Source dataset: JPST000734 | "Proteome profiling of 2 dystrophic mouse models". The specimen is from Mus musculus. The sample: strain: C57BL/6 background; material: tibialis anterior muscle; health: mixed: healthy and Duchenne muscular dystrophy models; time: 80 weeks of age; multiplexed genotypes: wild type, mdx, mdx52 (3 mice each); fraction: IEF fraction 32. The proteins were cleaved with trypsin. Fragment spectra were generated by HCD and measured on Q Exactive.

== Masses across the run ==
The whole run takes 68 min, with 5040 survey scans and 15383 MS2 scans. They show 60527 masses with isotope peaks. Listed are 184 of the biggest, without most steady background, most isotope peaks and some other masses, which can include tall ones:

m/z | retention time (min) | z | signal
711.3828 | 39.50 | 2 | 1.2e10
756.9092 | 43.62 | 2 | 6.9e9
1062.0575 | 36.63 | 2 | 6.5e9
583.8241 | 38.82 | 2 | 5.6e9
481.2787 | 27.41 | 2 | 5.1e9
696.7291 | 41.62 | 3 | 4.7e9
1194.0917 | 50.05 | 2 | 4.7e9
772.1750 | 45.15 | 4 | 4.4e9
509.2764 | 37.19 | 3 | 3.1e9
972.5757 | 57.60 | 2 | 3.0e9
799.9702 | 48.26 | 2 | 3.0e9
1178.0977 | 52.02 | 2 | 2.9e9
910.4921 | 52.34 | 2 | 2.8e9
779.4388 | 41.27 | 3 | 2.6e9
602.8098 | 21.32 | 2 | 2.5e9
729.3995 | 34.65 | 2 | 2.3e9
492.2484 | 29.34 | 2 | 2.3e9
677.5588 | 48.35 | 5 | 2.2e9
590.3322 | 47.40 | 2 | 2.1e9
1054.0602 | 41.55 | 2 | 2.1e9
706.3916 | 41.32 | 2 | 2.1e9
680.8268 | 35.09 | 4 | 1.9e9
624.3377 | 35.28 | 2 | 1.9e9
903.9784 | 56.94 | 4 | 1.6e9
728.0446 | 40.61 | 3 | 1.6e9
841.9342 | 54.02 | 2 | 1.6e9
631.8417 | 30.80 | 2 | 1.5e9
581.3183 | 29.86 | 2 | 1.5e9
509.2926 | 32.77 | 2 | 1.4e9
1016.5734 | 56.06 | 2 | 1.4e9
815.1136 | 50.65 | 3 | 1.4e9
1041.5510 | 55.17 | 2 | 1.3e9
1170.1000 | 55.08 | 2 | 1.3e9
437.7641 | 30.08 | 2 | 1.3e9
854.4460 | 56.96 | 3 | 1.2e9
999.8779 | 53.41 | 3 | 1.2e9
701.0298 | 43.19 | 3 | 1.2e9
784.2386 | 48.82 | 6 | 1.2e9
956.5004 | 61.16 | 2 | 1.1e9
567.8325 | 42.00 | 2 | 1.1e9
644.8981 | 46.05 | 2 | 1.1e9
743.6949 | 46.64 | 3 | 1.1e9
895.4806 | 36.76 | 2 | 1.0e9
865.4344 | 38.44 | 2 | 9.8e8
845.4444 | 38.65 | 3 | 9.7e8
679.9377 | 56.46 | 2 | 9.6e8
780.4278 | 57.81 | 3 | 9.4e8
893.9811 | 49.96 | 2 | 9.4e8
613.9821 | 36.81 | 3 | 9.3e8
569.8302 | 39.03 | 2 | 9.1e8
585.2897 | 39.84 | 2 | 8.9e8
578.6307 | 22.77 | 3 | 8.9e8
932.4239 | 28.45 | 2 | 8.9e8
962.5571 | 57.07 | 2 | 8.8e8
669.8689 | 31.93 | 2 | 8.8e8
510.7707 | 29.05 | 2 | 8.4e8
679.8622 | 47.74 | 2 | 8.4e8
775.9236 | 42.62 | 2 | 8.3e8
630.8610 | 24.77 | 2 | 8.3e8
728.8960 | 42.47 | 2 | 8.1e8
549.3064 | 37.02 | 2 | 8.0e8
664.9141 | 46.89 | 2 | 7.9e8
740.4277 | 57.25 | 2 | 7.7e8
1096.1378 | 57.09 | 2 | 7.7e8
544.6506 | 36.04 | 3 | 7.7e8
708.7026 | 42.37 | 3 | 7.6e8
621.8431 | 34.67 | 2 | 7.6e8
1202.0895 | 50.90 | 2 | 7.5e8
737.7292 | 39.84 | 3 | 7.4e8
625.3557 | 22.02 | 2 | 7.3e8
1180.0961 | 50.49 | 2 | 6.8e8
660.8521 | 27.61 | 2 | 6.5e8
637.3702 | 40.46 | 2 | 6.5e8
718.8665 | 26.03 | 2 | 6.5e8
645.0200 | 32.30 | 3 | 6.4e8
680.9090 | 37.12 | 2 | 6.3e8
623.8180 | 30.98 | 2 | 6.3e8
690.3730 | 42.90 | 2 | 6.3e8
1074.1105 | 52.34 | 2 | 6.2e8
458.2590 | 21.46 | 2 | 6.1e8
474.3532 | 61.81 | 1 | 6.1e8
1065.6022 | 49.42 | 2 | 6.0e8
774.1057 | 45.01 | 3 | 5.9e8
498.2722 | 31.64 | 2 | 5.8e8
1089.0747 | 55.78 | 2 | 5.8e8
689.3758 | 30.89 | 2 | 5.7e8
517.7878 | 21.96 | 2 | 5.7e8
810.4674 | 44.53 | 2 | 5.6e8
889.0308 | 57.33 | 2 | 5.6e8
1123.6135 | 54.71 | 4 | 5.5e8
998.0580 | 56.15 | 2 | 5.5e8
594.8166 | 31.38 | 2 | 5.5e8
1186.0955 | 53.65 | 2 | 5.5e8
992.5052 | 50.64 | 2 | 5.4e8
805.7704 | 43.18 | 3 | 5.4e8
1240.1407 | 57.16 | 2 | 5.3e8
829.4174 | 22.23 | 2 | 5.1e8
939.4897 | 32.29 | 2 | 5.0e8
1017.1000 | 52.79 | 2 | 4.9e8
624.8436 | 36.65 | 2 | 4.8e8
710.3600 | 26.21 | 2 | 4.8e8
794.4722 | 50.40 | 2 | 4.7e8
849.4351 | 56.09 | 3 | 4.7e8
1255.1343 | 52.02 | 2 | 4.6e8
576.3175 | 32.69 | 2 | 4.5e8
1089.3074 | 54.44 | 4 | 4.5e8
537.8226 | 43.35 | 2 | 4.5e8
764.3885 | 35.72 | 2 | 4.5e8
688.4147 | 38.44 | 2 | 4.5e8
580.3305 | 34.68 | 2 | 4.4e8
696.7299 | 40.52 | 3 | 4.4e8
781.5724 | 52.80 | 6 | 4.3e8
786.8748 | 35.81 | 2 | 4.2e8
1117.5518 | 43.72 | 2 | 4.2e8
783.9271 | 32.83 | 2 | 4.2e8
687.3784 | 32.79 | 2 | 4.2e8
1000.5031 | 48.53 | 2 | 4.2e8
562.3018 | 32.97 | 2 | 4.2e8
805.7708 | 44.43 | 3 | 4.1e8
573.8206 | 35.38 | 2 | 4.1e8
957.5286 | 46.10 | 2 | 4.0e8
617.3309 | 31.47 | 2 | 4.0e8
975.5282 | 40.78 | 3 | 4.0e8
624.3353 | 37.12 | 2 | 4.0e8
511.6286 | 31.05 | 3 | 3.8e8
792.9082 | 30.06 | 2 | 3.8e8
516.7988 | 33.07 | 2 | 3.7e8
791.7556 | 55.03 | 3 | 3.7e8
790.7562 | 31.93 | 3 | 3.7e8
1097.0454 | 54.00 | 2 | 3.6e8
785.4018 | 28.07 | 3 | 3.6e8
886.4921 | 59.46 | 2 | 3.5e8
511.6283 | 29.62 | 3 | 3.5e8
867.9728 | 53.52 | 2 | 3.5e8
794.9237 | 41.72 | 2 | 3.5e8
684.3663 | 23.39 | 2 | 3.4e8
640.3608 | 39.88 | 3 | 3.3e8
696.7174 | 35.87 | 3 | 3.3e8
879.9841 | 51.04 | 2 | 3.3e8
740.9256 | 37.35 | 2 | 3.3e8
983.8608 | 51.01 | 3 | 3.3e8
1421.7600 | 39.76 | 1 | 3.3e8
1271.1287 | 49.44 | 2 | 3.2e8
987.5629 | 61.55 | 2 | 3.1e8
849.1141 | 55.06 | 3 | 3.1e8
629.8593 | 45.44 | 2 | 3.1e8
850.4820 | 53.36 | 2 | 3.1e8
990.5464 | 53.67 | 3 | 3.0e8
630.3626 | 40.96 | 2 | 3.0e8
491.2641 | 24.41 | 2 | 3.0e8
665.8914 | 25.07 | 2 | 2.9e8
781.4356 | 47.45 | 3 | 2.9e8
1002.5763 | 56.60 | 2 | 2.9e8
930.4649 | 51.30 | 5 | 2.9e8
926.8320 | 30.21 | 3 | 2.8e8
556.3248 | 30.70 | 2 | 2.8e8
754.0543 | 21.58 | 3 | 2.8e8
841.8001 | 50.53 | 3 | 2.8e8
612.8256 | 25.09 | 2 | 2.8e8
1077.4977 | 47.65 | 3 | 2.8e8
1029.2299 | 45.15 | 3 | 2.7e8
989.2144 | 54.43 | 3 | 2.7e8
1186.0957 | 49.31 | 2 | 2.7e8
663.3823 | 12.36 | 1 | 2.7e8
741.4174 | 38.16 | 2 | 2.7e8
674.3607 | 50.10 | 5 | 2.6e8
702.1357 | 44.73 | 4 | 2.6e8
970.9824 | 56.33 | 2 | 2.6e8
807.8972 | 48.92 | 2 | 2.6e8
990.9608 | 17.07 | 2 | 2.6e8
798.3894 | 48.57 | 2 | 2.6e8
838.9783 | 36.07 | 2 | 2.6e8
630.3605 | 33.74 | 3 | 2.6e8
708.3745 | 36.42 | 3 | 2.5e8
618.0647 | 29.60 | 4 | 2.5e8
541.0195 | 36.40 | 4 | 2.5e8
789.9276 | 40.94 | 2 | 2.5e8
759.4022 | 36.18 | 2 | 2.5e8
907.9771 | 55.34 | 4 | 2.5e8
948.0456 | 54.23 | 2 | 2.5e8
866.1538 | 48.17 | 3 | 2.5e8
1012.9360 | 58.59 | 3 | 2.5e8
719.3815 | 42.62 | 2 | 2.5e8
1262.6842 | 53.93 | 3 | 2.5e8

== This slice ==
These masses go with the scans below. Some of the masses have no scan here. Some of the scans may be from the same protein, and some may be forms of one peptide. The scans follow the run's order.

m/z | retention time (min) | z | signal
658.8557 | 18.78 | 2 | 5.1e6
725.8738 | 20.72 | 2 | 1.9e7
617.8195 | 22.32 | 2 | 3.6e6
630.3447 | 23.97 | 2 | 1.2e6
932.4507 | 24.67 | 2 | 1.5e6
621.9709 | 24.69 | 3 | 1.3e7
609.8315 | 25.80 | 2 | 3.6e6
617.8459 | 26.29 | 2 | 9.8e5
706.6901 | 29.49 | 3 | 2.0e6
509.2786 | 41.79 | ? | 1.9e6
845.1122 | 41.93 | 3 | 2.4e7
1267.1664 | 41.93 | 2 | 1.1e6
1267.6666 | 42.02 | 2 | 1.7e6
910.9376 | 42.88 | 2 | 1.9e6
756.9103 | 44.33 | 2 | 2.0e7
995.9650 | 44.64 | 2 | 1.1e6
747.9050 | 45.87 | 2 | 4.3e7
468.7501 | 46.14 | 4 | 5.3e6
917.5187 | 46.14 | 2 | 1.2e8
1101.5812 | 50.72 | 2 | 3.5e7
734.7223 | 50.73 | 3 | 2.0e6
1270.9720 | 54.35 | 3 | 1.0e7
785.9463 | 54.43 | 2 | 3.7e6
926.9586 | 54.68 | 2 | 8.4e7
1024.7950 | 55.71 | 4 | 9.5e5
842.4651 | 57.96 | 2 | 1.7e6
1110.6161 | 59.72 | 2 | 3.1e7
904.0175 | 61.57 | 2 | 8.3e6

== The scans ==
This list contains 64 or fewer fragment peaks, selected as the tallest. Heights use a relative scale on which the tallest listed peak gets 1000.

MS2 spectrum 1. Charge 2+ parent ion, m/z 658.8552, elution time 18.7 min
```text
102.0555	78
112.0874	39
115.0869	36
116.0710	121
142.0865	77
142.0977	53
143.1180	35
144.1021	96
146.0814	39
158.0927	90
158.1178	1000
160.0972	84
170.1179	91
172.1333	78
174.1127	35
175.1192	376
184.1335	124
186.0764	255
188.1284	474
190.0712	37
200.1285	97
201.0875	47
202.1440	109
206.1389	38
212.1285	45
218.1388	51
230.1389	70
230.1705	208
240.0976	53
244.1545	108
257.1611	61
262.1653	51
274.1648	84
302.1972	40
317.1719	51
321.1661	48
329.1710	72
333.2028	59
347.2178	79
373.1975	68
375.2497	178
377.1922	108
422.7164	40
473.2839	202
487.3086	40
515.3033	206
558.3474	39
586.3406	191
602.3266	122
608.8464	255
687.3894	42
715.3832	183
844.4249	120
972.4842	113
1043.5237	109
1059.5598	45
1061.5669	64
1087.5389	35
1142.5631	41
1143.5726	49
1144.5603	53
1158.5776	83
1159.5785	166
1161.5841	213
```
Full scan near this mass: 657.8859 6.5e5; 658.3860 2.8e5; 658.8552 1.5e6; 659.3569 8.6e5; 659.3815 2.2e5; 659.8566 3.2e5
Matched peaks: y1 at 175.1192, y4 at 473.2839, y5 at 602.3266, b2 at 515.3033, b3 at 586.3406, b4 at 715.3832, b5 at 844.4249, b5^2 at 422.7164, b6 at 972.4842, b7 at 1043.5237, y1-NH3 at 158.0927, y2-NH3 at 257.1611, a2 at 487.3086, a3 at 558.3474, a4 at 687.3894, imm(E) at 102.0555, imm(R-NH3) at 112.0874, tag ion at 230.1705
ID: (+229.16)-GK(+100.02)AEEQAVR 90%
Source protein: Plectin (Plec, Q9QXS1)

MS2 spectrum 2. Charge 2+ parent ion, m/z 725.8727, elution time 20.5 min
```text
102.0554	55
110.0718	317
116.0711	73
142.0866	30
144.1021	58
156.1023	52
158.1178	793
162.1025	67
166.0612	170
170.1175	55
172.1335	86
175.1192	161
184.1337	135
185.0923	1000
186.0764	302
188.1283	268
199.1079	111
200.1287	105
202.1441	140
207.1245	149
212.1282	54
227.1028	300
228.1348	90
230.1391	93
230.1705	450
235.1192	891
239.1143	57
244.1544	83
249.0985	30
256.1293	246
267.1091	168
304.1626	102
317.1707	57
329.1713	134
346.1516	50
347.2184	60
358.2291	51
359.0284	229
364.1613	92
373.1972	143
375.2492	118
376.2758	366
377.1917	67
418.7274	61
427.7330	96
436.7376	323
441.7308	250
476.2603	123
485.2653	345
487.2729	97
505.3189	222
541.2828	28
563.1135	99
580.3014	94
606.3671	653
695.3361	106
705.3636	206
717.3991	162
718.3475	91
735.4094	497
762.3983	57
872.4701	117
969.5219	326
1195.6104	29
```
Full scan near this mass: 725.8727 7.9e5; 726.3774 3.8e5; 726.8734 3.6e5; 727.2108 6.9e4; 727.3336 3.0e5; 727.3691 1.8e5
Matched peaks: y1 at 376.2758, y2 at 505.3189, y3 at 606.3671, y4 at 735.4094, y5 at 872.4701, y5^2 at 436.7376, y6 at 969.5219, y6^2 at 485.2653, y8 at 1195.6104, b2 at 185.0923, b3 at 256.1293, y4-H2O at 717.3991, y5-H2O^2 at 427.7330, y6-H2O^2 at 476.2603, a3 at 228.1348, internal PE-CO at 199.1079, internal PH-CO at 207.1245, internal PE at 227.1028, internal PH at 235.1192, internal HE-CO at 239.1143, internal HE-H2O at 249.0985, internal HE at 267.1091, internal EPH-H2O at 346.1516, internal EPH at 364.1613, imm(E) at 102.0554, imm(H) at 110.0718, tag ion at 230.1705
ID: (+42.01)-AAAPEPHETEK(+229.16) 99%
Source protein: Cytochrome c oxidase assembly protein COX20, mitochondrial (Cox20, Q9D7J4)

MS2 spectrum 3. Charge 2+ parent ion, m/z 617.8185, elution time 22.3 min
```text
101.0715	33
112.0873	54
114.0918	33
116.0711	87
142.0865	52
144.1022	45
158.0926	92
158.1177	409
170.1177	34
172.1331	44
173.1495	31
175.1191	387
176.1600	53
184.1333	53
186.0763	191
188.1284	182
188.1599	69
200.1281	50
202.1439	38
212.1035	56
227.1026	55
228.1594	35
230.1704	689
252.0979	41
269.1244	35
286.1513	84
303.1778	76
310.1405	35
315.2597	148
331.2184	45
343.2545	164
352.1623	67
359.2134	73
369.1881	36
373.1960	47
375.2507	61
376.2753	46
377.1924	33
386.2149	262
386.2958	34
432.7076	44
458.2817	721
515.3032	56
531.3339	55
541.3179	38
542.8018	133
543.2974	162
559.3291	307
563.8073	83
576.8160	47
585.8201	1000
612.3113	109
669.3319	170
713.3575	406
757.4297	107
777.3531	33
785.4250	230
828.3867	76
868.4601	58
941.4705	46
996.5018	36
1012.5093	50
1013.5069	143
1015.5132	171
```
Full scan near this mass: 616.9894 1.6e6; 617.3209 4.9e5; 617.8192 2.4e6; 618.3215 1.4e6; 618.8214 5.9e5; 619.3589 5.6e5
Matched peaks: y1 at 175.1191, y5^2 at 310.1405, y7 at 777.3531, b1 at 359.2134, b2 at 458.2817, b3 at 559.3291, y1-NH3 at 158.0926, y2-H2O at 286.1513, b3-H2O at 541.3179, a1 at 331.2184, a3 at 531.3339, imm(R-NH3) at 112.0873, tag ion at 230.1704
ID: (+229.16)-EVTGNNSER 40%
Source protein: FERM domain-containing protein 8 (Frmd8, Q3UFK8), if the peptide is right

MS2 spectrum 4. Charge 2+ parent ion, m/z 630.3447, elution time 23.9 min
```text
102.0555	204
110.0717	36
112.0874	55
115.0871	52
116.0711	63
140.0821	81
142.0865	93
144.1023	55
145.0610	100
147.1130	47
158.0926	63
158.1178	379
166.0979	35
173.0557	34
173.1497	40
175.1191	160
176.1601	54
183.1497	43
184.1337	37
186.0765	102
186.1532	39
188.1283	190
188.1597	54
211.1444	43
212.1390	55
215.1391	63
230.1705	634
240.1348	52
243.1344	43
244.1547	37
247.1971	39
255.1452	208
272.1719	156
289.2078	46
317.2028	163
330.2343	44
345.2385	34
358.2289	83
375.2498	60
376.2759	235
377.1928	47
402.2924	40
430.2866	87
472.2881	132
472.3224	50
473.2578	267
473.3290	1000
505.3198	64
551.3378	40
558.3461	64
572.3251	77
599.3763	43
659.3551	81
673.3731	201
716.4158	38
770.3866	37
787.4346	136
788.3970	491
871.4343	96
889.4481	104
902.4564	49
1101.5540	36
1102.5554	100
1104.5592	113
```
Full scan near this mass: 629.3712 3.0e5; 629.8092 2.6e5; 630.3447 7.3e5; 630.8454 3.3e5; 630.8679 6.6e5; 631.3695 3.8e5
Matched peaks: y1 at 175.1191, y2 at 272.1719, y4 at 472.2881, y7 at 787.4346, y8 at 902.4564, b1 at 358.2289, b2 at 473.2578, b3 at 572.3251, b4 at 659.3551, b5 at 788.3970, b6 at 889.4481, y1-NH3 at 158.0926, y2-NH3 at 255.1452, b5-H2O at 770.3866, b6-H2O at 871.4343, a1 at 330.2343, imm(E) at 102.0555, imm(R-NH3) at 112.0874, tag ion at 230.1705
ID: (+229.16)-QDVSETVPR 99%
Source protein: Myotubularin (Mtm1, Q9Z2C5)

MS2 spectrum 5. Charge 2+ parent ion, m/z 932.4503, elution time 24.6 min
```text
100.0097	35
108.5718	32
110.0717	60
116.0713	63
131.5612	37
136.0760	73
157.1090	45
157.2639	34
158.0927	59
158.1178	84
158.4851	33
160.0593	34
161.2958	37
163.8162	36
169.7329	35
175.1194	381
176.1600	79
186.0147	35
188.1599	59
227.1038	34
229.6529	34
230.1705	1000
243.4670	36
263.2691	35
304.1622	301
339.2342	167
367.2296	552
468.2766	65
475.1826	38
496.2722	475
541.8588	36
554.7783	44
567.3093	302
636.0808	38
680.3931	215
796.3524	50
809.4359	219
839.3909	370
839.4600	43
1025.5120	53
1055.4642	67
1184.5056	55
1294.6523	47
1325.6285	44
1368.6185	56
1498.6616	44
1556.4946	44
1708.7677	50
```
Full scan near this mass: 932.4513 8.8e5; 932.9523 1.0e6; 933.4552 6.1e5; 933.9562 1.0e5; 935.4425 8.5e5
Matched peaks: y1 at 175.1194, y2 at 304.1622, y7 at 839.3909, y9 at 1055.4642, y10 at 1184.5056, y12 at 1368.6185, b1 at 367.2296, b2 at 496.2722, b3 at 567.3093, b4 at 680.3931, b5 at 809.4359, b7 at 1025.5120, y1-H2O at 157.1090, y1-NH3 at 158.0927, b8-H2O^2 at 554.7783, a1 at 339.2342, a2 at 468.2766, imm(H) at 110.0717, imm(Y) at 136.0760, tag ion at 230.1705
ID: (+229.16)-HEAIETDTAAYEER 99%
Source protein: Spectrin beta chain, erythrocytic (Sptb, P15508)

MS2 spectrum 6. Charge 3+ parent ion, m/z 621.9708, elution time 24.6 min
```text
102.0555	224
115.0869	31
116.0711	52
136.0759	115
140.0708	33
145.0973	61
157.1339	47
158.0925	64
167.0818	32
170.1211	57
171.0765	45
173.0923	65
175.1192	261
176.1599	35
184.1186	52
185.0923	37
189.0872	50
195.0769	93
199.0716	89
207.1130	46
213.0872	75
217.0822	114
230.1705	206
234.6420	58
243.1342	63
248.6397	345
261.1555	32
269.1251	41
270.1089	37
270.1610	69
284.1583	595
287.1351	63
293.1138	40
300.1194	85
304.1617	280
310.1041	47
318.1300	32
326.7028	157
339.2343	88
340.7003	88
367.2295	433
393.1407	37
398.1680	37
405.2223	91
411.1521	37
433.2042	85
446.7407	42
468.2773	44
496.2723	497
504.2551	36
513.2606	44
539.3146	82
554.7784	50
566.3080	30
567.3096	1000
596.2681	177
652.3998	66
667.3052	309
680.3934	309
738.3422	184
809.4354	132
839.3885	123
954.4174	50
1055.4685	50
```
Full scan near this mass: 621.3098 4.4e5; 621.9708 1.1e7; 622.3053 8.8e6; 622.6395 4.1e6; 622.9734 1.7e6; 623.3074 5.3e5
Same neutral mass as scan 5, at another charge and at about the same time. The peaks in common include scan 5's b2, b3, b4, b5, y1, y2, y7 and y9.
Matched peaks: y1 at 175.1192, y2 at 304.1617, y3 at 433.2042, y4 at 596.2681, y5 at 667.3052, y6 at 738.3422, y7 at 839.3885, y8 at 954.4174, y9 at 1055.4685, b1 at 367.2295, b1^2 at 184.1186, b2 at 496.2723, b2^2 at 248.6397, b3 at 567.3096, b3^2 at 284.1583, b4 at 680.3934, b4^2 at 340.7003, b5 at 809.4354, b5^2 at 405.2223, b7^2 at 513.2606, y1-NH3 at 158.0925, y2-NH3 at 287.1351, b6-H2O^2 at 446.7407, b7-H2O^2 at 504.2551, b8-H2O^2 at 554.7784, a1 at 339.2343, a2 at 468.2773, a3 at 539.3146, a4 at 652.3998, internal TA-CO at 145.0973, internal TA at 173.0923, internal TD-CO at 189.0872, internal TD-H2O at 199.0716, internal TD at 217.0822, internal IE at 243.1342, internal YE at 293.1138, internal TDT-H2O at 300.1194, internal TDT at 318.1300, imm(E) at 102.0555, imm(Y) at 136.0759, tag ion at 230.1705
ID: (+229.16)-HEAIETDTAAYEER 99%
Source protein: Spectrin beta chain, erythrocytic (Sptb, P15508)

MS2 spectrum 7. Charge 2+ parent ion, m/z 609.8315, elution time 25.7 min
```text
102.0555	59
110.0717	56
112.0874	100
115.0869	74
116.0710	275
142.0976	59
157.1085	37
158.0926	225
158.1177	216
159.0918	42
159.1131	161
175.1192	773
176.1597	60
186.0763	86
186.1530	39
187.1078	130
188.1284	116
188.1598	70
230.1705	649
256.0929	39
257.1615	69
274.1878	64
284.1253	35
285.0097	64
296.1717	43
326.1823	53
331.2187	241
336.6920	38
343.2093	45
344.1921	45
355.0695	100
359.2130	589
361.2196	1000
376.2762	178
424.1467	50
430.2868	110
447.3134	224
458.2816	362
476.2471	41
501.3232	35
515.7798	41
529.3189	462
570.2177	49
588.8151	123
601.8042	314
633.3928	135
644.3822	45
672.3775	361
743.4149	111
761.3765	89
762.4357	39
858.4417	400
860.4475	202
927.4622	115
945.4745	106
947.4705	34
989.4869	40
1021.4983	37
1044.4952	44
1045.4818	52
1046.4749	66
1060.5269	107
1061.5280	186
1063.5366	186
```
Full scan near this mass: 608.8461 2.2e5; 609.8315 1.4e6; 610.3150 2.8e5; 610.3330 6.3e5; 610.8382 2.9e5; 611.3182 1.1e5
Matched peaks: y1 at 175.1192, y2 at 274.1878, y3 at 361.2196, y4 at 476.2471, y7 at 761.3765, y8 at 860.4475, b1 at 359.2130, b2 at 458.2816, b3 at 529.3189, b4 at 672.3775, b5 at 743.4149, b6 at 858.4417, b7 at 945.4745, y1-H2O at 157.1085, y1-NH3 at 158.0926, y2-NH3 at 257.1615, y3-H2O at 343.2093, y3-NH3 at 344.1921, b7-H2O at 927.4622, a1 at 331.2187, a2 at 430.2868, a3 at 501.3232, a4 at 644.3822, internal SV-CO at 159.1131, internal SV at 187.1078, imm(E) at 102.0555, imm(R-NH3) at 112.0874, tag ion at 230.1705
ID: (+229.16)-EVAE(+14.02)ADSVR 90%
Source protein: Plectin (Plec, Q9QXS1)

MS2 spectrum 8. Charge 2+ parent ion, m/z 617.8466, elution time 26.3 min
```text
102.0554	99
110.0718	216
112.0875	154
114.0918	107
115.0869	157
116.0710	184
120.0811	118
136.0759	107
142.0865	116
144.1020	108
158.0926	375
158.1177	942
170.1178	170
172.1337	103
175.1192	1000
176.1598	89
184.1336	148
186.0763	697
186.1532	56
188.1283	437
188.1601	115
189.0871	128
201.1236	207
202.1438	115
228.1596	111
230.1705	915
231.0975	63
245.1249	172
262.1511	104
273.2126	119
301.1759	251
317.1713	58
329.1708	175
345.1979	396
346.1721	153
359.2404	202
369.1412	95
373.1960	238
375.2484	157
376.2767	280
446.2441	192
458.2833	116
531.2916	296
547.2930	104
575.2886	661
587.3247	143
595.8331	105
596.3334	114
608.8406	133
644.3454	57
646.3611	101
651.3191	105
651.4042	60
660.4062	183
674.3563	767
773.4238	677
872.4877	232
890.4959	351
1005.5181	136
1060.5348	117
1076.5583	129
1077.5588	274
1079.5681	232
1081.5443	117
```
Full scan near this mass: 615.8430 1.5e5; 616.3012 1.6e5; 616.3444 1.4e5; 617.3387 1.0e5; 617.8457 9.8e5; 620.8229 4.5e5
Matched peaks: y1 at 175.1192, y2 at 262.1511, y6 at 660.4062, y8 at 890.4959, b1 at 345.1979, b2 at 446.2441, b3 at 575.2886, b4 at 674.3563, b5 at 773.4238, b6 at 872.4877, y1-NH3 at 158.0926, y2-NH3 at 245.1249, y3-NH3 at 346.1721, a3 at 547.2930, a4 at 646.3611, p-H2O^2 at 608.8406, imm(E) at 102.0554, imm(R-NH3) at 112.0875, tag ion at 230.1705
ID: (+229.16)-DTEVVVTSR 99%
Source protein: Twinkle mtDNA helicase (Twnk, Q8CIW5)

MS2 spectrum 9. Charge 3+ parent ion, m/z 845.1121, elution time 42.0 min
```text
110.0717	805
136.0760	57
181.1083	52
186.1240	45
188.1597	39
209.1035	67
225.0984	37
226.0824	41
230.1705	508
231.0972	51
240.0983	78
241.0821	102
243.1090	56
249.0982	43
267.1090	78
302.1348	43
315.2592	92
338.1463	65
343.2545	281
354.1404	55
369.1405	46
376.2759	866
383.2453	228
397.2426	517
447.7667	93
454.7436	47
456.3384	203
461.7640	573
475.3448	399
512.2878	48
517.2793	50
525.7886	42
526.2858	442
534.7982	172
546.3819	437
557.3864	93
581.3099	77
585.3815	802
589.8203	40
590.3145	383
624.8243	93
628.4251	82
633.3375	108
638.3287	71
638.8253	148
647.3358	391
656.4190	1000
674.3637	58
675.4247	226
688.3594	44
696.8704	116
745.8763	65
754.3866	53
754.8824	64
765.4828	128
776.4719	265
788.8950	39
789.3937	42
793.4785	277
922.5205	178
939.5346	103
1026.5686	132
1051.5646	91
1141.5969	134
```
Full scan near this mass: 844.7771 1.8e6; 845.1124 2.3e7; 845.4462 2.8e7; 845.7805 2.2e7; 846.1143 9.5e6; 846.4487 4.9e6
Matched peaks: y1 at 376.2759, y2 at 475.3448, y3 at 546.3819, y4 at 675.4247, y5 at 776.4719, y6 at 939.5346, y7 at 1026.5686, y8 at 1141.5969, b1 at 343.2545, b2 at 456.3384, b3 at 585.3815, b4 at 656.4190, b5 at 793.4785, b5^2 at 397.2426, b6 at 922.5205, b6^2 at 461.7640, b7 at 1051.5646, b7^2 at 526.2858, b8^2 at 590.3145, b9^2 at 647.3358, b10^2 at 696.8704, b11^2 at 754.3866, b7-H2O^2 at 517.2793, b8-H2O^2 at 581.3099, b9-H2O^2 at 638.3287, b9-NH3^2 at 638.8253, b10-NH3^2 at 688.3594, b11-NH3^2 at 745.8763, b12-H2O^2 at 788.8950, b12-NH3^2 at 789.3937, a1 at 315.2592, a3 at 557.3864, a4 at 628.4251, a5 at 765.4828, internal AH-CO at 181.1083, internal AH at 209.1035, internal TE at 231.0972, internal QN at 243.1090, internal HE-H2O at 249.0982, internal HE at 267.1090, internal VDS at 302.1348, internal EAH at 338.1463, imm(H) at 110.0717, imm(Y) at 136.0760, tag ion at 230.1705, b11^2+i at 754.8824
ID: (+229.16)-LLEAHEEQNVDSYTEAVK(+229.16) 99%
Source protein: Alpha-soluble NSF attachment protein (Napa, Q9DB05)

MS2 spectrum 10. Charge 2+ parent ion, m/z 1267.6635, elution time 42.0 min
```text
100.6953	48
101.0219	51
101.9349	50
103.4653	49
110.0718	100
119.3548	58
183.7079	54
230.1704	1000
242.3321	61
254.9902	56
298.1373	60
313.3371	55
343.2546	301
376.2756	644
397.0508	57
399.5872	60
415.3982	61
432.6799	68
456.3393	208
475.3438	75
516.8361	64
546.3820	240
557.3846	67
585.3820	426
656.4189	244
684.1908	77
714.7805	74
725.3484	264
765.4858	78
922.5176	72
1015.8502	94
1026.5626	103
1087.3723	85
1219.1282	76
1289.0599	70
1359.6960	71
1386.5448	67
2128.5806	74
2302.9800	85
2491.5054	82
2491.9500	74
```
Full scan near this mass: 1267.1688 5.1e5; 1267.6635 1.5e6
Matched peaks: y1 at 376.2756, y2 at 475.3438, y3 at 546.3820, y7 at 1026.5626, b1 at 343.2546, b2 at 456.3393, b3 at 585.3820, b4 at 656.4189, b6 at 922.5176, a3 at 557.3846, imm(H) at 110.0718, tag ion at 230.1704
ID: (+229.16)-LLEAHEEQNVDSYTEAVK(+229.16) isolated at M+1 95%
Source protein: Alpha-soluble NSF attachment protein (Napa, Q9DB05)

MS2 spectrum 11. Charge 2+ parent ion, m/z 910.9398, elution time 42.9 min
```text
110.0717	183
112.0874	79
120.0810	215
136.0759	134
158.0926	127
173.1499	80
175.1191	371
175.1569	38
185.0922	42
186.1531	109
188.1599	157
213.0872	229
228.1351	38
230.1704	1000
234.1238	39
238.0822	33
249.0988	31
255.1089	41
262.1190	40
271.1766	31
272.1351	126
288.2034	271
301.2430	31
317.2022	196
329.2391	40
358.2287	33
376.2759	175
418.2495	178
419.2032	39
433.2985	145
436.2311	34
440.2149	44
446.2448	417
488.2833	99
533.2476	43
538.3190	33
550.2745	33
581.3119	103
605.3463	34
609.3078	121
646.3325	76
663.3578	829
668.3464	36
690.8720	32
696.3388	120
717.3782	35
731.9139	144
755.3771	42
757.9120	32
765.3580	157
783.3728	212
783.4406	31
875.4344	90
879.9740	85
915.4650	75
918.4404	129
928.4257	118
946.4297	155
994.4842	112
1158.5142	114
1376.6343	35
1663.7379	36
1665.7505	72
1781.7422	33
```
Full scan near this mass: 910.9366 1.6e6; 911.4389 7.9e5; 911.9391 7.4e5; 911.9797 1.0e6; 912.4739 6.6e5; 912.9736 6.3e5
Matched peaks: y1 at 175.1191, y3 at 436.2311, y4 at 550.2745, y5 at 663.3578, y7 at 875.4344, b1 at 317.2022, b2 at 446.2448, b3 at 609.3078, b4 at 696.3388, b5 at 783.3728, b6 at 946.4297, b8 at 1158.5142, y1-NH3 at 158.0926, y2-NH3 at 272.1351, y3-NH3 at 419.2032, y4-NH3 at 533.2476, y5-NH3 at 646.3325, b5-H2O at 765.3580, b6-H2O at 928.4257, a2 at 418.2495, a3 at 581.3119, a4 at 668.3464, a5 at 755.3771, a6 at 918.4404, internal PD-CO at 185.0922, internal PD at 213.0872, internal IN at 228.1351, internal NF-CO at 234.1238, internal NF at 262.1190, internal PDIN at 440.2149, imm(R-NH3) at 112.0874, imm(F) at 120.0810, imm(Y) at 136.0759, tag ion at 230.1704
ID: (+229.16)-SEYSSYPDINFNR 99%
Source protein: Poly(ADP-ribose) glycohydrolase (Parg, O88622)

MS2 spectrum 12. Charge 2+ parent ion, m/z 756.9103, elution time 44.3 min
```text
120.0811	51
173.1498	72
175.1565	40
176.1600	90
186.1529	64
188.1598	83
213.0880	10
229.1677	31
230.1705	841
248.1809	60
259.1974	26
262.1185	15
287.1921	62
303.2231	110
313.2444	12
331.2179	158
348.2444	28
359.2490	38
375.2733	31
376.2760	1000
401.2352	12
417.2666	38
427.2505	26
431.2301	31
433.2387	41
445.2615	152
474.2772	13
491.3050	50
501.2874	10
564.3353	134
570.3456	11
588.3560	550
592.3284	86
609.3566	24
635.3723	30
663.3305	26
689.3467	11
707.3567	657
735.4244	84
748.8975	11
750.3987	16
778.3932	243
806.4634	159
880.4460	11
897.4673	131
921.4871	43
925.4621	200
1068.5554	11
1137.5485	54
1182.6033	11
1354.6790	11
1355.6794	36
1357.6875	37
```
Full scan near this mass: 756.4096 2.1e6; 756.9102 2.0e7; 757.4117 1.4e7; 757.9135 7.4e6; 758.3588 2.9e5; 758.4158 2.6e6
Matched peaks: y1 at 376.2760, y2 at 491.3050, y3 at 588.3560, y4 at 735.4244, y5 at 806.4634, y6 at 921.4871, y7 at 1068.5554, y8 at 1182.6033, b1 at 331.2179, b2 at 445.2615, b3 at 592.3284, b4 at 707.3567, b5 at 778.3932, b6 at 925.4621, b8 at 1137.5485, y1-NH3 at 359.2490, y2-NH3 at 474.2772, y3-H2O at 570.3456, b2-H2O at 427.2505, b4-H2O at 689.3467, a1 at 303.2231, a2 at 417.2666, a3 at 564.3353, a5 at 750.3987, a6 at 897.4673, internal PD at 213.0880, internal NF at 262.1185, imm(F) at 120.0811, tag ion at 230.1705
ID: (+229.16)-TNFDAFPDK(+229.16) 99%
Source protein: Glycogen phosphorylase, muscle form (Pygm, Q9WUB3)

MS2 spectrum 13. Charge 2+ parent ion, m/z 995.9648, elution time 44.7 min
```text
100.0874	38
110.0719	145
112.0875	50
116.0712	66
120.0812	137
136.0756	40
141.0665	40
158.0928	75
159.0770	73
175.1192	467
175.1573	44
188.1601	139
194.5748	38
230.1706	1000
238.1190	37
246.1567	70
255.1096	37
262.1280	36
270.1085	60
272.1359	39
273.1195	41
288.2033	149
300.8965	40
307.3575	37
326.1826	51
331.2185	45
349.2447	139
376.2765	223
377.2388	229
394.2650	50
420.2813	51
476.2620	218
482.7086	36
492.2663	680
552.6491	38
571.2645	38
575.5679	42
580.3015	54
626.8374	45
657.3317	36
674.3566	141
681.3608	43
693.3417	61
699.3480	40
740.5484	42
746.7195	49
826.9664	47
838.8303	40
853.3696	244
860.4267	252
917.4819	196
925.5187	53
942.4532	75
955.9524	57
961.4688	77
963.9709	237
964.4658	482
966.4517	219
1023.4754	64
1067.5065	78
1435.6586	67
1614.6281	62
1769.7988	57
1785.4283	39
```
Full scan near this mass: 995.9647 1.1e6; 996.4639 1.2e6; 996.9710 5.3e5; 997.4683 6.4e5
Matched peaks: y1 at 175.1192, y2 at 246.1567, b1 at 377.2388, b2 at 492.2663, b4 at 693.3417, b5 at 853.3696, b6 at 966.4517, b7 at 1067.5065, y1-NH3 at 158.0928, y4-CH4SO at 476.2620, y8-CH4SO at 860.4267, y9-CH4SO at 961.4688, y13-CH4SO at 1435.6586, a1 at 349.2447, p-CH4SO^2 at 963.9709, imm(R-NH3) at 112.0875, imm(F) at 120.0812, tag ion at 230.1706, p-CH4SO^2+i at 964.4658
ID: (+229.16)-FDSNC(+57.02)ITPGTEFM(+15.99)AR 98%
Source protein: 5'-3' exoribonuclease 1 (Xrn1, P97789)

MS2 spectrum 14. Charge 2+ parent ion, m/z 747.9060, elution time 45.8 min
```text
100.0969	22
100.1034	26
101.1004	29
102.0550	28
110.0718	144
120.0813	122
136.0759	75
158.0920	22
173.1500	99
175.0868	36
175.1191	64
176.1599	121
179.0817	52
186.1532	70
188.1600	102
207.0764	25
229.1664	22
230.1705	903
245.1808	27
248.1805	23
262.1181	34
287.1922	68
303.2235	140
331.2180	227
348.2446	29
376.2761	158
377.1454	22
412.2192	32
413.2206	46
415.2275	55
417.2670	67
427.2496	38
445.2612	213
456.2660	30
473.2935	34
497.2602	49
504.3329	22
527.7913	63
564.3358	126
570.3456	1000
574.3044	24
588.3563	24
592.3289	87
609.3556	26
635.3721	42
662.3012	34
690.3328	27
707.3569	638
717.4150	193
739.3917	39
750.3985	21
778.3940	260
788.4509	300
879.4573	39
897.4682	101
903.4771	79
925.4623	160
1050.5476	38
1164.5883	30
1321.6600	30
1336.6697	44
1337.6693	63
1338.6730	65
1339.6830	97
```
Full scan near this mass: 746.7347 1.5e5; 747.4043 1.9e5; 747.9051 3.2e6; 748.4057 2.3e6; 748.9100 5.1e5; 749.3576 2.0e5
Against scan 12, the neutral mass is about 18.01 Da lighter. Recurring here: that scan's b1, b2, b3, b4, b5, b6 and y1. Shifted by that mass: that scan's y2 to 473.2935, y3 to 570.3456, y4 to 717.4150, y5 to 788.4509, y6 to 903.4771.
Matched peaks: y1 at 376.2761, y2 at 473.2935, y3 at 570.3456, y4 at 717.4150, y5 at 788.4509, y6 at 903.4771, y7 at 1050.5476, y8 at 1164.5883, b1 at 331.2180, b2 at 445.2612, b3 at 592.3289, b4 at 707.3569, b5 at 778.3940, b6 at 925.4623, y2-NH3 at 456.2660, b2-H2O at 427.2496, b4-NH3 at 690.3328, a1 at 303.2235, a2 at 417.2670, a3 at 564.3358, a5 at 750.3985, a6 at 897.4682, p-NH3^2 at 739.3917, internal NF at 262.1181, internal NFD at 377.1454, imm(F) at 120.0813, tag ion at 230.1705
ID: (+229.16)-TNFDAFPD(-18.01)K(+229.16) 90%
Source protein: Glycogen phosphorylase, muscle form (Pygm, Q9WUB3)

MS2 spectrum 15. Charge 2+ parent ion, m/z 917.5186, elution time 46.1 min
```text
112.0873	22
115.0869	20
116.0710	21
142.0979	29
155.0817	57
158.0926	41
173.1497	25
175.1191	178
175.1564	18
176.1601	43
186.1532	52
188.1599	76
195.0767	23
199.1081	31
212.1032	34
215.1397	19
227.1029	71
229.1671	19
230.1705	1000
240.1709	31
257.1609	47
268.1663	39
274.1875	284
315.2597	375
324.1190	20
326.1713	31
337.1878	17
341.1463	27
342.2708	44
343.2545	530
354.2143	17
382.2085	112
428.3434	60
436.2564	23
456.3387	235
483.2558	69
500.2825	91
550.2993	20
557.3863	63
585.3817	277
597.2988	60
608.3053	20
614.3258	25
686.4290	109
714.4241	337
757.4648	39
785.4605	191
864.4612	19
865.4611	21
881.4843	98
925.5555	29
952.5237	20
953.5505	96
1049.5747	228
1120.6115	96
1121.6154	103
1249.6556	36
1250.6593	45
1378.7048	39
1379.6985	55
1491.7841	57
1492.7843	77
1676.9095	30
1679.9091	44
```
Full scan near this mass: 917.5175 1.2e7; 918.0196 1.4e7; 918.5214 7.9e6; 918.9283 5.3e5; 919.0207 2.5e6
Matched peaks: y1 at 175.1191, y2 at 274.1875, y4 at 500.2825, y5 at 614.3258, y8 at 881.4843, y9 at 952.5237, y10 at 1049.5747, y11 at 1120.6115, y12 at 1249.6556, y13 at 1378.7048, y14 at 1491.7841, b1 at 343.2545, b2 at 456.3387, b3 at 585.3817, b4 at 714.4241, b5 at 785.4605, b7 at 953.5505, y1-NH3 at 158.0926, y2-NH3 at 257.1609, y4-NH3 at 483.2558, y5-NH3 at 597.2988, y8-NH3 at 864.4612, a1 at 315.2597, a2 at 428.3434, a3 at 557.3863, a4 at 686.4290, a5 at 757.4648, a7 at 925.5555, internal PG at 155.0817, internal PE-CO at 199.1081, internal NP at 212.1032, internal PE at 227.1029, internal PGI at 268.1663, internal PEV at 326.1713, internal APAP at 337.1878, internal NPE at 341.1463, internal PGIN at 382.2085, internal PAPGI at 436.2564, internal PAPGIN at 550.2993, internal PGINPE at 608.3053, imm(R-NH3) at 112.0873, tag ion at 230.1705, y11+i at 1121.6154, y12+i at 1250.6593, y13+i at 1379.6985, y14+i at 1492.7843
ID: (+229.16)-IIEEAPAPGINPEVR 99%
Source protein: Methylcrotonoyl-CoA carboxylase subunit alpha, mitochondrial (Mccc1, Q99MR8)

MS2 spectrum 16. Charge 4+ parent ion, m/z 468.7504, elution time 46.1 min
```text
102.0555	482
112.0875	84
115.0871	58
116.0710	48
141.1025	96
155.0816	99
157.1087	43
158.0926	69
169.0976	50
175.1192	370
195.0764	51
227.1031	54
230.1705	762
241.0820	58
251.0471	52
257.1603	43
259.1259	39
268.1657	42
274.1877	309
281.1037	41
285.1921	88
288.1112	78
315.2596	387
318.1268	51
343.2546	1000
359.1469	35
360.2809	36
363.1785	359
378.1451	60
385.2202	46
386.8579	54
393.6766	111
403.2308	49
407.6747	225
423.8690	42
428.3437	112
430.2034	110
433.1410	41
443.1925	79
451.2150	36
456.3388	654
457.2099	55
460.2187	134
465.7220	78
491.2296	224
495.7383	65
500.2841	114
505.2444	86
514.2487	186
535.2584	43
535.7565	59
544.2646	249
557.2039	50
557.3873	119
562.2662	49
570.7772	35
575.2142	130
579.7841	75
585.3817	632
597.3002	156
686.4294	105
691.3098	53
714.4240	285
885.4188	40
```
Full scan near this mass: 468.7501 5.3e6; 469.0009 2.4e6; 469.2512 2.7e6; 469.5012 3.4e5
Matched peaks: none
ID: not identified

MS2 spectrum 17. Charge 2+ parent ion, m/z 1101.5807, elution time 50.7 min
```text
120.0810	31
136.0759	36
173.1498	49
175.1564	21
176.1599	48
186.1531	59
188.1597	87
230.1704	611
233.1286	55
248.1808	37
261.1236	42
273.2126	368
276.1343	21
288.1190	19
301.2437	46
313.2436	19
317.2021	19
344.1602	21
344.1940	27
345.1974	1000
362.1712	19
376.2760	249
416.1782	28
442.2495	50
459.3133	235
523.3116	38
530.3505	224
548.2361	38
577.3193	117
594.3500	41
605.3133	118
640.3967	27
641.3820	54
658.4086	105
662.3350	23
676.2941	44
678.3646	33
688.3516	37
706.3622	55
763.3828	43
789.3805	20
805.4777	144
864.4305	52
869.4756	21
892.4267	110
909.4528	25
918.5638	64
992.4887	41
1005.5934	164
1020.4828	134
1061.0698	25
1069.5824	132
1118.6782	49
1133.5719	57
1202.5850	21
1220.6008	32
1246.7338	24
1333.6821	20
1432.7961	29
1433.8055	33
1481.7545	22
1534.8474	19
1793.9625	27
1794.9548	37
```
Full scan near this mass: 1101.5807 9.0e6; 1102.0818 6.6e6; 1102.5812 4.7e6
Matched peaks: y1 at 376.2760, y2 at 523.3116, y3 at 594.3500, y5 at 869.4756, y7 at 1069.5824, b1 at 345.1974, b2 at 442.2495, b3 at 605.3133, b4 at 706.3622, b5 at 763.3828, b6 at 892.4267, b7 at 1020.4828, b8 at 1133.5719, b9 at 1220.6008, b10 at 1333.6821, y2-CH4SO at 459.3133, y3-CH4SO at 530.3505, y4-CH4SO at 658.4086, y5-CH4SO at 805.4777, y6-CH4SO at 918.5638, y7-CH4SO at 1005.5934, y8-CH4SO at 1118.6782, y9-CH4SO at 1246.7338, y11-CH4SO at 1432.7961, y14-CH4SO at 1793.9625, b4-H2O at 688.3516, b9-H2O at 1202.5850, a1 at 317.2021, a3 at 577.3193, a4 at 678.3646, a6 at 864.4305, a7 at 992.4887, internal PY-CO at 233.1286, internal PY at 261.1236, internal FQ at 276.1343, internal TGE at 288.1190, internal PYT-H2O at 344.1602, internal PYT at 362.1712, internal TGEQ at 416.1782, internal PYTGE at 548.2361, internal PYTGEQ at 676.2941, imm(F) at 120.0810, imm(Y) at 136.0759, tag ion at 230.1704, y11-CH4SO+i at 1433.8055, y14-CH4SO+i at 1794.9548
ID: (+229.16)-DPYTGEQISLFQAM(+15.99)K(+229.16) 99%
Source protein: Plectin (Plec, Q9QXS1)

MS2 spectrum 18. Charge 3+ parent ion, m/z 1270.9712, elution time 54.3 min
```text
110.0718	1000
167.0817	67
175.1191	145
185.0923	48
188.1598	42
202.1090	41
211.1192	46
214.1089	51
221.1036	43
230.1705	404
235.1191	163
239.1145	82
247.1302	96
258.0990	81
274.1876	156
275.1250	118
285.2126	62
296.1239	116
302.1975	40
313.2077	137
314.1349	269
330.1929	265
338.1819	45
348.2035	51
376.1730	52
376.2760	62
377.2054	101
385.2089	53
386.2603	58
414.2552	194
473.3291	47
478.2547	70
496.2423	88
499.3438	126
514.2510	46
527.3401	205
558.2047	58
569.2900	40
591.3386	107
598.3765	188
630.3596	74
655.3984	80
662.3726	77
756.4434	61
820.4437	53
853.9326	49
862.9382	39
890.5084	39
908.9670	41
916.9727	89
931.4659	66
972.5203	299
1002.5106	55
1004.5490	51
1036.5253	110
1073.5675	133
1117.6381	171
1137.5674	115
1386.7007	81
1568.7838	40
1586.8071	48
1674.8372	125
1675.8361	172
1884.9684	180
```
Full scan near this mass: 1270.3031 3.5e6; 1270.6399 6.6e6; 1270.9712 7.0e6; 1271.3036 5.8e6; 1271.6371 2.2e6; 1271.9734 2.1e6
Matched peaks: y1 at 175.1191, y2 at 274.1876, y5 at 630.3596, y7 at 890.5084, y8 at 1004.5490, y9 at 1117.6381, y14 at 1674.8372, y16 at 1884.9684, b1 at 377.2054, b2 at 478.2547, b3 at 591.3386, b4 at 662.3726, b6 at 820.4437, b8 at 1036.5253, b9 at 1137.5674, y17-H2O^2 at 1002.5106, b2-CH4SO at 414.2552, b3-CH4SO at 527.3401, b4-CH4SO at 598.3765, b5-CH4SO at 655.3984, b6-CH4SO at 756.4434, b8-CH4SO at 972.5203, b9-CH4SO at 1073.5675, b12-CH4SO at 1386.7007, b14-CH4SO at 1586.8071, internal DTP-H2O at 296.1239, internal DTP at 314.1349, internal VTH at 338.1819, internal HPI at 348.2035, internal THH at 376.1730, internal PTDVT at 514.2510, internal PSEED at 558.2047, imm(H) at 110.0718, tag ion at 230.1705, y14+i at 1675.8361
ID: (+229.16)-M(+15.99)TIAGTTDTPTDVTHHPIPSEEDINFILNEVR isolated at M+2 90%
Source protein: Glycerol-3-phosphate dehydrogenase, mitochondrial (Gpd2, Q64521)

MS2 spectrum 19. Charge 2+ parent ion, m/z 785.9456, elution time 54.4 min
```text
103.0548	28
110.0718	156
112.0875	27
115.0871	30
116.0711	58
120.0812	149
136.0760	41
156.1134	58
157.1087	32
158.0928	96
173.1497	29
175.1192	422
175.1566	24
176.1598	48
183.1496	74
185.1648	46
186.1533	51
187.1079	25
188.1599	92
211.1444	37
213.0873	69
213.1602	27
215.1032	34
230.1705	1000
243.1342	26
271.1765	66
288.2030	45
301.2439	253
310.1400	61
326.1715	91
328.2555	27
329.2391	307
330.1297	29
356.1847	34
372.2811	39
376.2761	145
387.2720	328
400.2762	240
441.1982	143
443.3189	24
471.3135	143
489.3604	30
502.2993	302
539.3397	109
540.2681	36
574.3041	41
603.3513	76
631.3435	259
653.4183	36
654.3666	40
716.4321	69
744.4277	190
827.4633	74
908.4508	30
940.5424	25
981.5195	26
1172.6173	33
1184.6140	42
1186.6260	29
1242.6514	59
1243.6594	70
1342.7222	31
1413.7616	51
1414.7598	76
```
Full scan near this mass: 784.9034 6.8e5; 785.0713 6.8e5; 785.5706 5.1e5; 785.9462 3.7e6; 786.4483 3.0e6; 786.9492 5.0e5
Matched peaks: y1 at 175.1192, y2 at 288.2030, y3 at 387.2720, y4 at 502.2993, y7 at 827.4633, y8 at 940.5424, y11 at 1242.6514, b1 at 329.2391, b2 at 400.2762, b3 at 471.3135, b4 at 631.3435, b5 at 744.4277, b9 at 1184.6140, y1-H2O at 157.1087, y1-NH3 at 158.0928, y2-NH3 at 271.1765, a1 at 301.2439, a2 at 372.2811, a3 at 443.3189, a4 at 603.3513, a5 at 716.4321, internal LP-CO at 183.1496, internal VL-CO at 185.1648, internal DV-CO at 187.1079, internal LP at 211.1444, internal VL at 213.1602, internal DV at 215.1032, internal PID at 326.1715, internal DDV at 330.1297, internal PIDD at 441.1982, internal PIDDV at 540.2681, imm(R-NH3) at 112.0875, tag ion at 230.1705, y11+i at 1243.6594
ID: (+229.16)-VAAC(+57.02)LPIDDVLR 99%
Source protein: Protein cereblon (Crbn, Q8C7D2)

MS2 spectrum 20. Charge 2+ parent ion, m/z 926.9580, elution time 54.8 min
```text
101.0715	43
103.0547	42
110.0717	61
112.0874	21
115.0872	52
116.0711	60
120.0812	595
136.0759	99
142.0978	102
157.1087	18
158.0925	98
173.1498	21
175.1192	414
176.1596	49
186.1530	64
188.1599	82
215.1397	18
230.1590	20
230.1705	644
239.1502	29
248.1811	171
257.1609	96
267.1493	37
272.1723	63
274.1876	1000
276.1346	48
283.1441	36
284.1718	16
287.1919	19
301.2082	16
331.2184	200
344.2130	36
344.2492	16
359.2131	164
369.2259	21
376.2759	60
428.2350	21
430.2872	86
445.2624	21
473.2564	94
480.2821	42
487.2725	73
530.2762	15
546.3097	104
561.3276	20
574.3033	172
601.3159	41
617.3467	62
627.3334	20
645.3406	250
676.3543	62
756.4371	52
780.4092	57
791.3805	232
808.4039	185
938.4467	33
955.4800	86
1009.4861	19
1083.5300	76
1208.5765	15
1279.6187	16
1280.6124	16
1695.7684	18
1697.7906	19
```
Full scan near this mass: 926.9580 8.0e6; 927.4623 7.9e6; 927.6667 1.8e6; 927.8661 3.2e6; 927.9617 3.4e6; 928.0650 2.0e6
Matched peaks: y1 at 175.1192, y2 at 274.1876, y9 at 1208.5765, y10 at 1279.6187, b1 at 359.2131, b2 at 473.2564, b3 at 574.3033, b4 at 645.3406, b5 at 808.4039, b6 at 955.4800, b7 at 1083.5300, y1-H2O at 157.1087, y1-NH3 at 158.0925, y2-NH3 at 257.1609, b4-H2O at 627.3334, b5-NH3 at 791.3805, b6-NH3 at 938.4467, a1 at 331.2184, a2 at 445.2624, a3 at 546.3097, a4 at 617.3467, a5 at 780.4092, internal FQ at 276.1346, imm(Q) at 101.0715, imm(R-NH3) at 112.0874, imm(F) at 120.0812, imm(Y) at 136.0759, tag ion at 230.1705, y10+i at 1280.6124
ID: (+229.16)-ENTAYFQFFSDVR 99%
Source protein: Plectin (Plec, Q9QXS1)

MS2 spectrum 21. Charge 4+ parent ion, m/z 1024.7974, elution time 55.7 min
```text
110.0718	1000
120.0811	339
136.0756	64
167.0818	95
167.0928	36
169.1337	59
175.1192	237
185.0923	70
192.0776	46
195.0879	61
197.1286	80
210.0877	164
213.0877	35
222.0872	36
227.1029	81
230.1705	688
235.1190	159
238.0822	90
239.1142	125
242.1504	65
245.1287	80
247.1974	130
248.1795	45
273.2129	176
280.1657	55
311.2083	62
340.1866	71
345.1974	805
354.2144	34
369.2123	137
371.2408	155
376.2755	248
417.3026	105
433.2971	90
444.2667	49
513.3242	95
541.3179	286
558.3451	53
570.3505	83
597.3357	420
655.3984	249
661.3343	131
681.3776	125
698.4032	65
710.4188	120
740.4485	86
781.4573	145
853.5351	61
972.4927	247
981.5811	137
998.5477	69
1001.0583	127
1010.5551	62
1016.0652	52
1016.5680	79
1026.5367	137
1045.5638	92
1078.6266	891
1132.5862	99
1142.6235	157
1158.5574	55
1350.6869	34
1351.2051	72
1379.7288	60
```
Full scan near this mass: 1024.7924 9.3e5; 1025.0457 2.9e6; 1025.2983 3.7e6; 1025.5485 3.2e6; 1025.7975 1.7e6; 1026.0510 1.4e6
Matched peaks: y1 at 175.1192, y5 at 661.3343, y9 at 1045.5638, y10 at 1142.6235, b1 at 345.1974, b3 at 541.3179, y3-CH4SO at 371.2408, y5-CH4SO at 597.3357, y6-CH4SO at 710.4188, y7-CH4SO at 781.4573, y10-CH4SO at 1078.6266, b8-NH3 at 1158.5574, a3 at 513.3242, internal IPE at 340.1866, internal PSLA at 369.2123, internal PDK(+229.16)VA at 740.4485, internal PDK(+229.16)VAI at 853.5351, imm(H) at 110.0718, imm(F) at 120.0811, tag ion at 230.1705
ID: (+229.16)-DPVRTN(+0.98)FDAFPDK(+229.16)VAIQLNDTHPSLAIPELM(+15.99)R 40%; alternatively (+229.16)-DPVRTNFDAFPDK(+229.16)VAIQLN(+0.98)DTHPSLAIPELM(+15.99)R 10%
Source protein: Glycogen phosphorylase, muscle form (Pygm, Q9WUB3), if the peptide is right

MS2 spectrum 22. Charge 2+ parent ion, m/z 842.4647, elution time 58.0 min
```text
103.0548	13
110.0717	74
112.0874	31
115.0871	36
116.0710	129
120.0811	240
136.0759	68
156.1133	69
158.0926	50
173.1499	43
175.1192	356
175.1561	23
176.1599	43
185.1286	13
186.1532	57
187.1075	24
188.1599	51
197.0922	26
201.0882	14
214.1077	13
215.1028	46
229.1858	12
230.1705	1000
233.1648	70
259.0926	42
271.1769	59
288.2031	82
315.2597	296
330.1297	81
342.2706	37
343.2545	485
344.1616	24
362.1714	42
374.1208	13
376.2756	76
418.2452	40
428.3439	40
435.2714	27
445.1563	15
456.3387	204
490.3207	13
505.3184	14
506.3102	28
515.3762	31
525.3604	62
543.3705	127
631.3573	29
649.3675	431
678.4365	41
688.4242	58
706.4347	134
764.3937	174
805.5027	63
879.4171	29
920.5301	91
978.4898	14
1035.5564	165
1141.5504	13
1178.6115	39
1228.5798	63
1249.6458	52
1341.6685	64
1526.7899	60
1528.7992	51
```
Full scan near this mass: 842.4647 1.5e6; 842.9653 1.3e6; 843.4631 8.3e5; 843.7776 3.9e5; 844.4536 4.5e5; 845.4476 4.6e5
Matched peaks: y1 at 175.1192, y2 at 288.2031, y3 at 435.2714, y4 at 506.3102, y5 at 649.3675, y6 at 764.3937, y7 at 879.4171, y8 at 978.4898, y9 at 1141.5504, y10 at 1228.5798, y11 at 1341.6685, b1 at 343.2545, b2 at 456.3387, b3 at 543.3705, b4 at 706.4347, b5 at 805.5027, b6 at 920.5301, b7 at 1035.5564, b8 at 1178.6115, b9 at 1249.6458, y1-NH3 at 158.0926, y2-NH3 at 271.1769, y3-NH3 at 418.2452, y5-H2O at 631.3573, b3-H2O at 525.3604, b4-H2O at 688.4242, a1 at 315.2597, a2 at 428.3439, a3 at 515.3762, a4 at 678.4365, internal VD-CO at 187.1075, internal VD at 215.1028, internal DE(+14.02) at 259.0926, internal VDD at 330.1297, internal E(+14.02)AF-H2O at 344.1616, internal E(+14.02)AF at 362.1714, internal DDE(+14.02) at 374.1208, internal DDE(+14.02)A at 445.1563, imm(R-NH3) at 112.0874, imm(F) at 120.0811, imm(Y) at 136.0759, tag ion at 230.1705
ID: (+229.16)-LLSYVDDE(+14.02)AFIR 90%
Source protein: Glycogen phosphorylase, muscle form (Pygm, Q9WUB3)

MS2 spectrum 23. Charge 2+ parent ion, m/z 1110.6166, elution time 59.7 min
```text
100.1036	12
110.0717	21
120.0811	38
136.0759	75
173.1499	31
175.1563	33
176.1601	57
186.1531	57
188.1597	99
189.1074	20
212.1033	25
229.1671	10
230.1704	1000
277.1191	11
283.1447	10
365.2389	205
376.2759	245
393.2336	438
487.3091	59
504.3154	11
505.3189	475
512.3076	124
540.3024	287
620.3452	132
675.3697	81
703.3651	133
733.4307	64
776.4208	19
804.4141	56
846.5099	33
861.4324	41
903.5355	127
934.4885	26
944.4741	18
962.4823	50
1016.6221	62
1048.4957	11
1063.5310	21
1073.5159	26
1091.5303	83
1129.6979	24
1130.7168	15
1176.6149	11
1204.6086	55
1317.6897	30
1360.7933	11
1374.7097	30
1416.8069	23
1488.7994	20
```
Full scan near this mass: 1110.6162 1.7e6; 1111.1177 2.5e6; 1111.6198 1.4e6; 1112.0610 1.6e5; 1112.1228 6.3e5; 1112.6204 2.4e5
Matched peaks: y1 at 376.2759, y2 at 505.3189, y3 at 620.3452, y4 at 733.4307, y5 at 846.5099, y6 at 903.5355, y7 at 1016.6221, y8 at 1129.6979, y11 at 1416.8069, b1 at 393.2336, b2 at 540.3024, b3 at 703.3651, b4 at 804.4141, b5 at 861.4324, b6 at 962.4823, b7 at 1091.5303, b8 at 1204.6086, b9 at 1317.6897, b10 at 1374.7097, y2-H2O at 487.3091, b6-H2O at 944.4741, b7-H2O at 1073.5159, a1 at 365.2389, a2 at 512.3076, a3 at 675.3697, a4 at 776.4208, a6 at 934.4885, a7 at 1063.5310, a8 at 1176.6149, imm(F) at 120.0811, imm(Y) at 136.0759, tag ion at 230.1704
ID: (+229.16)-YFYTGTEILGLIDEK(+229.16) 99%
Source protein: Spectrin beta chain, erythrocytic (Sptb, P15508)

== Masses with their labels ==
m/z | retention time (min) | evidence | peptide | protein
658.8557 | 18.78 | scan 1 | (+229.16)-GK(+100.02)AEEQAVR | Plec
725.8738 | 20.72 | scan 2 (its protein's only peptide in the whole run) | (+42.01)-AAAPEPHETEK(+229.16) | Cox20 (rests on one peptide)
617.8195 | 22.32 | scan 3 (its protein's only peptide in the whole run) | (+229.16)-EVTGNNSER (only a guess) | Frmd8, if the peptide is right (rests on one peptide)
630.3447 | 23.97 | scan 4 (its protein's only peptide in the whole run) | (+229.16)-QDVSETVPR | Mtm1 (rests on one peptide)
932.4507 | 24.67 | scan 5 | (+229.16)-HEAIETDTAAYEER | Sptb
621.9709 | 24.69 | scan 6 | (+229.16)-HEAIETDTAAYEER | Sptb
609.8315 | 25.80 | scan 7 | (+229.16)-EVAE(+14.02)ADSVR | Plec
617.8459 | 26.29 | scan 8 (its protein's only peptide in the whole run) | (+229.16)-DTEVVVTSR | Twnk (rests on one peptide)
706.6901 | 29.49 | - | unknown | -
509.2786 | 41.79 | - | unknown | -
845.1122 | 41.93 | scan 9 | (+229.16)-LLEAHEEQNVDSYTEAVK(+229.16) | Napa
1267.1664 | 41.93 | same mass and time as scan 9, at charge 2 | (+229.16)-LLEAHEEQNVDSYTEAVK(+229.16) | Napa
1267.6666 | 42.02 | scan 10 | (+229.16)-LLEAHEEQNVDSYTEAVK(+229.16) isolated at M+1 | Napa
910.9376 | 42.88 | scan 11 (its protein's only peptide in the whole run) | (+229.16)-SEYSSYPDINFNR | Parg (rests on one peptide)
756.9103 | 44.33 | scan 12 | (+229.16)-TNFDAFPDK(+229.16) | Pygm
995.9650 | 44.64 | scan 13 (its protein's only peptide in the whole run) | (+229.16)-FDSNC(+57.02)ITPGTEFM(+15.99)AR | Xrn1 (rests on one peptide)
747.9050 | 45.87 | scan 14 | (+229.16)-TNFDAFPD(-18.01)K(+229.16) | Pygm
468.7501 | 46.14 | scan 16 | unknown | -
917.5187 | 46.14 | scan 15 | (+229.16)-IIEEAPAPGINPEVR | Mccc1
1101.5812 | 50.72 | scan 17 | (+229.16)-DPYTGEQISLFQAM(+15.99)K(+229.16) | Plec
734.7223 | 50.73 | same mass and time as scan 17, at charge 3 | (+229.16)-DPYTGEQISLFQAM(+15.99)K(+229.16) | Plec
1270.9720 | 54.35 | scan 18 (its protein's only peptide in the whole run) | (+229.16)-M(+15.99)TIAGTTDTPTDVTHHPIPSEEDINFILNEVR isolated at M+2 | Gpd2 (rests on one peptide)
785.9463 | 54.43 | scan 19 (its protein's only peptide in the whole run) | (+229.16)-VAAC(+57.02)LPIDDVLR | Crbn (rests on one peptide)
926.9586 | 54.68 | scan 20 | (+229.16)-ENTAYFQFFSDVR | Plec
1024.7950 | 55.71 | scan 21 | (+229.16)-DPVRTN(+0.98)FDAFPDK(+229.16)VAIQLNDTHPSLAIPELM(+15.99)R (only a guess) | Pygm, if the peptide is right
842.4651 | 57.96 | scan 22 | (+229.16)-LLSYVDDE(+14.02)AFIR | Pygm
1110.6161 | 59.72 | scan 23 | (+229.16)-YFYTGTEILGLIDEK(+229.16) | Sptb
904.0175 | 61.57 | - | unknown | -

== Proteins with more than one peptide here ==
- Scans 1, 7, 17 and 20: 4 peptides of Plectin (Plec, Q9QXS1). These scans cover residues 865-877, 1822-1830, 2923-2937 and 3153-3161 of its 4691 residues.
- Scans 5, 6 and 23: 2 peptides of Spectrin beta chain, erythrocytic (Sptb, P15508). These scans cover residues 456-469 and 1793-1807 of its 2128 residues.
- Scans 12, 14 and 22: 2 peptides of Glycogen phosphorylase, muscle form (Pygm, Q9WUB3). These scans cover residues 325-333 and 522-533 of its 842 residues. Scan 21 may belong here too.